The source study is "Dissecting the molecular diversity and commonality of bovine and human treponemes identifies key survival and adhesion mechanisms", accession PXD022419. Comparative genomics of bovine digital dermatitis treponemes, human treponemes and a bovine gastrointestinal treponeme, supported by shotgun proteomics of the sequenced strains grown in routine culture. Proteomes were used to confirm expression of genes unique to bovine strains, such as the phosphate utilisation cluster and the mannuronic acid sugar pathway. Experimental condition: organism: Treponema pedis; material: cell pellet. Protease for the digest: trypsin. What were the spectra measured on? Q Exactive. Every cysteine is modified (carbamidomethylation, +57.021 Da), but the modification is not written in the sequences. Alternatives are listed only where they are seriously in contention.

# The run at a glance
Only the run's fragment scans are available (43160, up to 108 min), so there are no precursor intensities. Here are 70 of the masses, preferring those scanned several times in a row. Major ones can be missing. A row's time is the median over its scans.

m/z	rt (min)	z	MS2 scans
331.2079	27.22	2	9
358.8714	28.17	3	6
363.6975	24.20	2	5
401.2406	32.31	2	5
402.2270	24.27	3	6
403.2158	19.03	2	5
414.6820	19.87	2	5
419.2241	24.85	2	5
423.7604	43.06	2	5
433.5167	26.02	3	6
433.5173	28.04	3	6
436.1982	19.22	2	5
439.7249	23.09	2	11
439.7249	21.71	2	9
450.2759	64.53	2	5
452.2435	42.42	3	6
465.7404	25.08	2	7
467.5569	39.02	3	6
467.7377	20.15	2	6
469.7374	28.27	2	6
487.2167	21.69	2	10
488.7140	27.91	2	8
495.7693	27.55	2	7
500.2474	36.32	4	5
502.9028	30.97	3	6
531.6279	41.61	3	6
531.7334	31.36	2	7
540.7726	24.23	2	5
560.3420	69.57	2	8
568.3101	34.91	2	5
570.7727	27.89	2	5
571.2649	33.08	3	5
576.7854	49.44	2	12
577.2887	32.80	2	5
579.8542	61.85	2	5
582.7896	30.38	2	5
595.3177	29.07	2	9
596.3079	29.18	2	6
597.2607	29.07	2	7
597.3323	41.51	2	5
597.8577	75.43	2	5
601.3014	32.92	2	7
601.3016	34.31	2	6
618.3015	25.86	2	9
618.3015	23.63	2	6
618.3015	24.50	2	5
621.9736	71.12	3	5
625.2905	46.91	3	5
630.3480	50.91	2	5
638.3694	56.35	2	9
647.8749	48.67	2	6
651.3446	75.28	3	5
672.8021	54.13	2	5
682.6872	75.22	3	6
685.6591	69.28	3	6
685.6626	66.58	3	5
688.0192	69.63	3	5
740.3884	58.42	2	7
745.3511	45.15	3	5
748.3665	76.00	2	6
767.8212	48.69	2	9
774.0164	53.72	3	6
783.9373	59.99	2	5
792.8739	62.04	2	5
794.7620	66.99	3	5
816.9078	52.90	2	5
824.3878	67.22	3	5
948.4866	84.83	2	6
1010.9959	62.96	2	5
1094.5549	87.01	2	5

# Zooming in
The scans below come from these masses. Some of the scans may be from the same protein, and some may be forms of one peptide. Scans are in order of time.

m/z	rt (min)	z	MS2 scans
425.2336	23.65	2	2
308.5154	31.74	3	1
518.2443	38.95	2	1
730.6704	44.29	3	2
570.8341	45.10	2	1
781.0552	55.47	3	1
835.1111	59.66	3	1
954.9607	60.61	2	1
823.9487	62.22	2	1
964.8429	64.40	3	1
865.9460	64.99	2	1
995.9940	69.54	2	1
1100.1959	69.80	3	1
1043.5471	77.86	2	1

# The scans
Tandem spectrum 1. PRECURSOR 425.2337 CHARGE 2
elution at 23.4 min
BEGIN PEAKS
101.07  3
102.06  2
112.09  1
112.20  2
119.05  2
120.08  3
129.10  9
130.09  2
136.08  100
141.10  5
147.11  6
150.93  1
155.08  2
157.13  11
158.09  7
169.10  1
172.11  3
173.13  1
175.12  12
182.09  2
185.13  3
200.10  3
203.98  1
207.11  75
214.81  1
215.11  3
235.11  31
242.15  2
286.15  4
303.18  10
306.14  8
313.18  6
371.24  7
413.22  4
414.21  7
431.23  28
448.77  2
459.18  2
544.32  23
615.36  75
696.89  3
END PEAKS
Rank 1: AYAIQAGR (almost certain)
Ions assigned:
101.07: immonium Q
112.09: immonium R-NH3
136.08: immonium Y
157.13: internal AI-CO
158.09: y(1)-NH3
172.11: internal QA-CO
175.12: y(1)
185.13: internal AI
200.10: internal QA
207.11: a(2)
215.11: y(2)-NH3
235.11: b(2)
242.15: internal IQ
286.15: y(3)-NH3
303.18: y(3)
306.14: b(3)
313.18: internal AIQ
413.22: y(4)-H2O
414.21: y(4)-NH3
431.23: y(4)
544.32: y(5)
615.36: y(6)

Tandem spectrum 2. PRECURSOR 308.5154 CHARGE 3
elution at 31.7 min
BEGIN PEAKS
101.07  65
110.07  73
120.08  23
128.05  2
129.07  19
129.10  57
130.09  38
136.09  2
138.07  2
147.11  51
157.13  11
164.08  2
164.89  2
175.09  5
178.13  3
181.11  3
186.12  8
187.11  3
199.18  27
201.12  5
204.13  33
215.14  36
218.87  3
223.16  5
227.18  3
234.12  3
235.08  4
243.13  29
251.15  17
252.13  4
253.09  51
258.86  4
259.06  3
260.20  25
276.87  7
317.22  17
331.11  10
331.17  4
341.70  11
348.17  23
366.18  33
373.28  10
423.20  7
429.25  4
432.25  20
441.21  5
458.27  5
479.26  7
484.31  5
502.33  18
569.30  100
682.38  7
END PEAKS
Rank 1: GALLHDIGK (almost certain)
Ions assigned:
101.07: a(2)
110.07: immonium H
129.07: b(2)
129.10: y(1)-H2O
130.09: y(1)-NH3
147.11: y(1)
186.12: y(2)-H2O
187.11: y(2)-NH3
199.18: internal LL-CO
204.13: y(2)
223.16: internal LH-CO
227.18: internal LL
251.15: internal LH
253.09: internal HD
317.22: y(3)
341.70: y(6)(2+)
366.18: internal LHD
423.20: internal HDIG
432.25: y(4)
479.26: internal LLHD
569.30: y(5)
682.38: y(6)

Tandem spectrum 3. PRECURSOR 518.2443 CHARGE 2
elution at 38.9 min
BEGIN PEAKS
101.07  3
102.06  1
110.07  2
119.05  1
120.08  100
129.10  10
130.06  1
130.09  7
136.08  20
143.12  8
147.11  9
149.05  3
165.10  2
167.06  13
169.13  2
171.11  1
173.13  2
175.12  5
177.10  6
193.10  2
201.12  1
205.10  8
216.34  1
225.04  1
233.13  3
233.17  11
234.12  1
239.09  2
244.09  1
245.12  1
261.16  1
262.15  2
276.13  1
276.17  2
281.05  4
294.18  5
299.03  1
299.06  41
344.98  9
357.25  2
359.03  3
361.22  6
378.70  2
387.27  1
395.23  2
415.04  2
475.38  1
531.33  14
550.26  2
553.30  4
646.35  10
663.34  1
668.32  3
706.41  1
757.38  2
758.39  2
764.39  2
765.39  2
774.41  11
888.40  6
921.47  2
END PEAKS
Rank 1: FGYDGTTFK (almost certain)
Ions assigned:
120.08: immonium F
129.10: y(1)-H2O
130.09: y(1)-NH3
136.08: immonium Y
147.11: y(1)
177.10: a(2)
205.10: b(2)
276.17: y(2)-H2O
294.18: y(2)
395.23: y(3)
553.30: y(5)
668.32: y(6)

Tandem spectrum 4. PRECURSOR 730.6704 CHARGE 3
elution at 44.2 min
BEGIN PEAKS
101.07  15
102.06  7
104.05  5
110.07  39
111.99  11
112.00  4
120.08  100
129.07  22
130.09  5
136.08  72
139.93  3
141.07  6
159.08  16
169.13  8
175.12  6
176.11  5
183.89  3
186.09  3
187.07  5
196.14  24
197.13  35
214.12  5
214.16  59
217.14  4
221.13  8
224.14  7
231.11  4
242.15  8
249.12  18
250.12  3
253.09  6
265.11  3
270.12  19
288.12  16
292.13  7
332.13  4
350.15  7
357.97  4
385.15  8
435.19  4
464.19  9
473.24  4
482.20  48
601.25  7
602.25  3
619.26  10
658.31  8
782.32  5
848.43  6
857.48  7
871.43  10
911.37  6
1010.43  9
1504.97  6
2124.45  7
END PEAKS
Rank 1: QIFTGEVNYQVEYHPDHN (highly likely)
Ions assigned:
101.07: a(1)
102.06: immonium E
110.07: immonium H
120.08: immonium F
136.08: immonium Y
141.07: internal TG-H2O
159.08: internal TG
187.07: internal GE
214.12: internal VN
214.16: a(2)
221.13: internal FT-CO
224.14: b(2)-H2O
231.11: internal FT-H2O
242.15: b(2)
249.12: internal FT
253.09: y(2)-NH3
270.12: y(2)
288.12: internal TGE
292.13: internal YQ
350.15: internal HPD
385.15: y(3)
435.19: internal FTGE
464.19: y(4)-H2O
473.24: b(4)-NH3
482.20: y(4)
601.25: y(5)-H2O
619.26: y(5)
782.32: y(6)
871.43: b(8)-H2O
911.37: y(7)
1010.43: y(8)

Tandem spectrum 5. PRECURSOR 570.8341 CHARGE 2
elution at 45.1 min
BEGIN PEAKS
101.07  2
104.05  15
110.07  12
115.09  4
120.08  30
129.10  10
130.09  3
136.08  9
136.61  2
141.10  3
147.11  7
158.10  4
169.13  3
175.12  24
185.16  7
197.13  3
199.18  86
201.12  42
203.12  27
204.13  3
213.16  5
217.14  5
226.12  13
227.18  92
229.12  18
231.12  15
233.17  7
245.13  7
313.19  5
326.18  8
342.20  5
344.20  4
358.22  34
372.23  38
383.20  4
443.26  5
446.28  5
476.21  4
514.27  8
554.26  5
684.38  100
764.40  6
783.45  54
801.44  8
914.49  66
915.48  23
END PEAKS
Rank 1: LIMVIGGGGPAR (highly likely)
Ions assigned:
104.05: immonium M
175.12: y(1)
185.16: internal VI-CO
199.18: a(2)
203.12: internal MV-CO
213.16: internal VI
217.14: internal IM-CO
226.12: internal GPA
227.18: b(2)
231.12: internal MV
245.13: internal IM
326.18: y(3)-NH3
344.20: internal IMV
358.22: b(3)
383.20: y(4)-NH3
514.27: y(6)
554.26: y(7)-NH3
684.38: y(8)
783.45: y(9)
914.49: y(10)

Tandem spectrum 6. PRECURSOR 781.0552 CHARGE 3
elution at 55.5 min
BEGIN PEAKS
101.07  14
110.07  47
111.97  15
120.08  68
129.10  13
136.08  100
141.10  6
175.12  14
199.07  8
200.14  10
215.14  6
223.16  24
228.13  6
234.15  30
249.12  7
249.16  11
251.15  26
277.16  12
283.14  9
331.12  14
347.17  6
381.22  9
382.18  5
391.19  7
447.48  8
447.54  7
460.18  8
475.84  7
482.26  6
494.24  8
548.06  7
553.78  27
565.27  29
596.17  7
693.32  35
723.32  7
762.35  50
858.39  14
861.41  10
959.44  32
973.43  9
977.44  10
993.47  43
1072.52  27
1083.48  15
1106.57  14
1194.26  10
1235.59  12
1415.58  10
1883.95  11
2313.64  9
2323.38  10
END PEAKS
Rank 1: HIDQAQSVNLYITNDFTFSK (almost certain)
Ions assigned:
101.07: immonium Q
110.07: immonium H
120.08: immonium F
129.10: y(1)-H2O
136.08: immonium Y
200.14: internal NL-CO
215.14: internal IT
223.16: a(2)
228.13: internal NL
234.15: y(2)
249.12: internal FT
249.16: internal LY-CO
251.15: b(2)
277.16: internal LY
283.14: b(5)(2+)
331.12: internal TND
347.17: b(6)(2+)
381.22: y(3)
382.18: b(7)-NH3(2+)
391.19: internal NLY
482.26: y(4)
494.24: b(4)
553.78: b(10)(2+)
565.27: b(5)
693.32: b(6)
762.35: b(7)-H2O
858.39: y(7)
861.41: b(8)-H2O
959.44: y(8)
993.47: b(9)
1072.52: y(9)
1106.57: b(10)
1235.59: y(10)

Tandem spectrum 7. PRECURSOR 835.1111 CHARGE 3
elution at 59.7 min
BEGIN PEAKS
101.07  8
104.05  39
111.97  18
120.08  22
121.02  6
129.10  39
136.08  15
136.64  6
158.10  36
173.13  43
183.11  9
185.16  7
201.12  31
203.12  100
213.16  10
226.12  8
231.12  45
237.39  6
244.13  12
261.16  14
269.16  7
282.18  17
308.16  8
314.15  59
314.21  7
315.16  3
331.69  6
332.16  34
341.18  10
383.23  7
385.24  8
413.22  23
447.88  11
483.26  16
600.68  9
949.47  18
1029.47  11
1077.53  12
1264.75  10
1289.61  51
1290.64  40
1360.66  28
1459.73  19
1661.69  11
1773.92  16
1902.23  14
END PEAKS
Rank 1: MVTVLSVGGSIVAPDKPDTDFLNK (highly likely)
Ions assigned:
104.05: immonium M
120.08: immonium F
129.10: y(1)-H2O
173.13: internal VT-CO
183.11: internal VT-H2O
185.16: internal VL-CO
201.12: internal VT
203.12: a(2)
213.16: internal VL
231.12: b(2)
244.13: y(2)-NH3
261.16: y(2)
314.15: b(3)-H2O
314.21: internal TVL
332.16: b(3)
341.18: internal PDK
413.22: b(4)-H2O
949.47: y(8)
1289.61: y(11)
1360.66: y(12)
1459.73: y(13)
1773.92: y(17)

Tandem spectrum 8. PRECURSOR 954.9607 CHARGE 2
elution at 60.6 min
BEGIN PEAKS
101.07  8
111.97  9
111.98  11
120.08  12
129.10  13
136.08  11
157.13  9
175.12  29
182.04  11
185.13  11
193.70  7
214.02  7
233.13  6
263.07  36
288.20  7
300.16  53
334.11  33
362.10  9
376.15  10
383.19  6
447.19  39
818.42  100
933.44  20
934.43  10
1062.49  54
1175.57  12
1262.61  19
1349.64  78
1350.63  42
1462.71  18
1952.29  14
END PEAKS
Rank 1: ALDFKMTSNPM[Oxidation]PGRDGR (less likely) or ALDFKM[Oxidation]TSNPMPGRDGR (less likely)
The fragments leave the site open.
Ions assigned for the first candidate:
120.08: immonium F
157.13: a(2)
175.12: y(1)
185.13: b(2)
300.16: b(3)
1349.64: b(12)
1462.71: y(13)

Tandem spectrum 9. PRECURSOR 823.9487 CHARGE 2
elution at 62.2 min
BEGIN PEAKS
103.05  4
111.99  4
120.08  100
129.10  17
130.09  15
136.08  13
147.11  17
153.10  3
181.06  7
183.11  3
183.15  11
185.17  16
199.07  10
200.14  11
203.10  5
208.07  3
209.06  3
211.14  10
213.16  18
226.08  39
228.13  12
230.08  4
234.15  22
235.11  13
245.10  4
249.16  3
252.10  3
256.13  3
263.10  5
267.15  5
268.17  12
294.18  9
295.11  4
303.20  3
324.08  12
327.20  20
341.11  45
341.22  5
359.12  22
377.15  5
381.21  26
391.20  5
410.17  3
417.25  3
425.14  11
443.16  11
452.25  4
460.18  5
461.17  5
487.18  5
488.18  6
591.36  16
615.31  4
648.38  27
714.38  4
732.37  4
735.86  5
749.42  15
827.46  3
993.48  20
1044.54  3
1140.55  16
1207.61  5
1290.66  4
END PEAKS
Rank 1: VLNLYIQAWENGVK (almost certain)
Ions assigned:
129.10: y(1)-H2O
130.09: y(1)-NH3
136.08: immonium Y
147.11: y(1)
185.17: a(2)
213.16: b(2)
303.20: y(3)
327.20: b(3)
417.25: y(4)
732.37: y(6)
827.46: b(7)-NH3
1044.54: y(9)
1207.61: y(10)
Likely interfering peptide: ENDFFDETGPLFSK, 2+, precursor 823.37. Ions: y(2) 234.15, b(3) 359.12, y(3) 381.21, y(6) 648.38, y(7) 749.42, y(10) 1140.55

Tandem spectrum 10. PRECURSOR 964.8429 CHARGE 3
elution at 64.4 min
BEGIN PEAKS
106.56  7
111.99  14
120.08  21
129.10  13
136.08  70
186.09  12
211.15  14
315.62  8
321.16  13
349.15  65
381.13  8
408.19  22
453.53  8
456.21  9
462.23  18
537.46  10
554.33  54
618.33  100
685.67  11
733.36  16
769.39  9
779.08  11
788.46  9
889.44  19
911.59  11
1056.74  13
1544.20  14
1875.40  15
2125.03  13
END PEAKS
Rank 1: NAYLLAVAPTSSTSIIAGTTAGVDPIM[Oxidation]NK (highly likely)
Ions assigned:
129.10: y(1)-H2O
136.08: immonium Y
186.09: b(2)
211.15: internal PI
321.16: a(3)
349.15: b(3)
408.19: y(3)
462.23: b(4)
554.33: y(5)-CH4SO
618.33: y(5)
733.36: y(6)
889.44: y(8)

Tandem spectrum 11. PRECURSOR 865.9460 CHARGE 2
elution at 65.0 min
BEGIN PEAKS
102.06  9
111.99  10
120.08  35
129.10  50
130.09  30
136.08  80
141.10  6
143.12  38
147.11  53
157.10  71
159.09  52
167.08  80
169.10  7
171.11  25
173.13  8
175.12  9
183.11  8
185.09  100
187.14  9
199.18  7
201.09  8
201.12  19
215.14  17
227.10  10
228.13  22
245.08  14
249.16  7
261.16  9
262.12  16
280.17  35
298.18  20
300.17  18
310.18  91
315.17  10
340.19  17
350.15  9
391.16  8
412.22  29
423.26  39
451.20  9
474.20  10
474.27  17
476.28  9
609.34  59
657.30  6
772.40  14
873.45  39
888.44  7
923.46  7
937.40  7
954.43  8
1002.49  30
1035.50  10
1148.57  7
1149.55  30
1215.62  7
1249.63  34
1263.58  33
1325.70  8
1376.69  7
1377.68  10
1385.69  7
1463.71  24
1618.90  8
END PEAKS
Rank 1: VAPSLNFETYWLYK (almost certain)
Ions assigned:
102.06: immonium E
120.08: immonium F
129.10: y(1)-H2O
130.09: y(1)-NH3
136.08: immonium Y
141.10: internal AP-CO
143.12: a(2)
147.11: y(1)
157.10: internal PS-CO
159.09: immonium W
167.08: internal PS-H2O
169.10: internal AP
171.11: b(2)
173.13: internal SL-CO
183.11: internal SL-H2O
185.09: internal PS
201.12: internal SL
228.13: internal LN
262.12: internal NF
280.17: internal PSL-H2O
298.18: internal PSL
300.17: internal WL
310.18: y(2)
315.17: internal SLN
350.15: internal YW
391.16: internal NFE
412.22: internal PSLN
423.26: y(3)
451.20: internal TYW
609.34: y(4)
772.40: y(5)
873.45: y(6)
1002.49: y(7)
1149.55: y(8)
1376.69: y(10)
1377.68: y(10) isotope
1463.71: y(11)

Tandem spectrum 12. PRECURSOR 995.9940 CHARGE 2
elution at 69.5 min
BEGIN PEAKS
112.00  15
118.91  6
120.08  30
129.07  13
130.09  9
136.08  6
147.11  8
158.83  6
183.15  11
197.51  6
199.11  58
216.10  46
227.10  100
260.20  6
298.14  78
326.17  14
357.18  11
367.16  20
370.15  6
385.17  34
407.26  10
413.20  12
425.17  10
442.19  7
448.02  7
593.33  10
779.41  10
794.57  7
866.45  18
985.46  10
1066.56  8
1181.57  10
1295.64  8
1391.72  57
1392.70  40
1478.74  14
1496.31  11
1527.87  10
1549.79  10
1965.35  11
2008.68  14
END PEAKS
Rank 1: TNPEASPIDSISWADFIK (almost certain)
Ions assigned:
120.08: immonium F
130.09: y(1)-NH3
147.11: y(1)
216.10: b(2)
260.20: y(2)
298.14: internal PEA
326.17: internal PID
385.17: internal PEAS
407.26: y(3)
413.20: internal SPID
425.17: b(4)-NH3
442.19: b(4)
593.33: y(5)
779.41: y(6)
866.45: y(7)
1066.56: y(9)
1181.57: y(10)
1391.72: y(12)
1478.74: y(13)
1549.79: y(14)

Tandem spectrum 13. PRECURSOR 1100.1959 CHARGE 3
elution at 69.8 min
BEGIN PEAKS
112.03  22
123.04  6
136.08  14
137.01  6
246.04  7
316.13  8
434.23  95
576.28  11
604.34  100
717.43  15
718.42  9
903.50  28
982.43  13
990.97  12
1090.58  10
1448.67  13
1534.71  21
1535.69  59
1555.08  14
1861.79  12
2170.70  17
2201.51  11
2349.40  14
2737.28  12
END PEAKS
Rank 1: VYQNAYNEIAALSGGNVSNDEADWIGISATR (about even)
Ions assigned:
136.08: immonium Y
316.13: internal SGGN
434.23: y(4)
576.28: b(5)
604.34: y(6)
717.43: y(7)
903.50: y(8)
982.43: b(8)
1534.71: y(14)

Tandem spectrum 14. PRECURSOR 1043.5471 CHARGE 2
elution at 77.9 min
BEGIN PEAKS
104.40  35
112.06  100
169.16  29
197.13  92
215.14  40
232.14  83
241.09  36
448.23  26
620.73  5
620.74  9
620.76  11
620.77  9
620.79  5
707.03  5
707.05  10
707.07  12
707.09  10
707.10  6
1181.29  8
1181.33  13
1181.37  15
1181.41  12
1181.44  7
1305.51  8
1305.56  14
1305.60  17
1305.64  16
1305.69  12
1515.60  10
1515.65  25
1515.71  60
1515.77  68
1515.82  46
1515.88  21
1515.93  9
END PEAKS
Rank 1: ITELNPITQMVSLLGEDGR (about even)
Ions assigned:
197.13: b(2)-H2O
215.14: b(2)
232.14: y(2)
1305.64: y(12)
1515.77: y(14)

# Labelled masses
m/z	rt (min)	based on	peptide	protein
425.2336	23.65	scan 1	AYAIQAGR	rny
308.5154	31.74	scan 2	GALLHDIGK	rny
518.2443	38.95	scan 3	FGYDGTTFK	Tpl protein (S5ZL43)
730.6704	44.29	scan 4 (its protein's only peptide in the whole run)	QIFTGEVNYQVEYHPDHN	DNA-directed RNA polymerase subunit omega (S6A2C0) (rests on one peptide)
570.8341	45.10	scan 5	LIMVIGGGGPAR	pyrH
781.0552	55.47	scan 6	HIDQAQSVNLYITNDFTFSK	nrdA
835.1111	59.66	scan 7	MVTVLSVGGSIVAPDKPDTDFLNK	pyrH
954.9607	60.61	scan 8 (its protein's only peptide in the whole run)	ALDFKMTSNPM[Oxidation]PGRDGR (only a guess)	Outer membrane protein assembly factor BamB, contains PQQ-like beta-propeller repeat (A0A1I3J1B5), if the peptide is right (rests on one peptide)
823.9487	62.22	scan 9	VLNLYIQAWENGVK	nrdA
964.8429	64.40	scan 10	NAYLLAVAPTSSTSIIAGTTAGVDPIM[Oxidation]NK	nrdA
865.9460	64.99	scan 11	VAPSLNFETYWLYK	nrdA
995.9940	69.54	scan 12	TNPEASPIDSISWADFIK	pyrH
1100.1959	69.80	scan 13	VYQNAYNEIAALSGGNVSNDEADWIGISATR (uncertain)	pyrH, if the peptide is right
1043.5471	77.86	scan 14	ITELNPITQMVSLLGEDGR (uncertain)	Tpl protein (S5ZL43), if the peptide is right

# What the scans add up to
- Scans 1 and 2: 2 peptides of Ribonuclease Y (rny, A0A0B7GVG2, Treponema phagedenis). These scans cover residues 355-363 and 452-459 of its 511 residues.
- Scans 5, 7 and 12: 3 peptides of Uridylate kinase (pyrH, S5ZWB9, Treponema pedis). These scans cover residues 1-24, 41-52 and 159-176 of its 231 residues. Scan 13 may belong here too.
- Scans 6, 9, 10 and 11: 4 peptides of Ribonucleoside-diphosphate reductase (nrdA, S6A803, Treponema pedis). These scans cover residues 745-773, 787-800 and 820-853 of its 873 residues.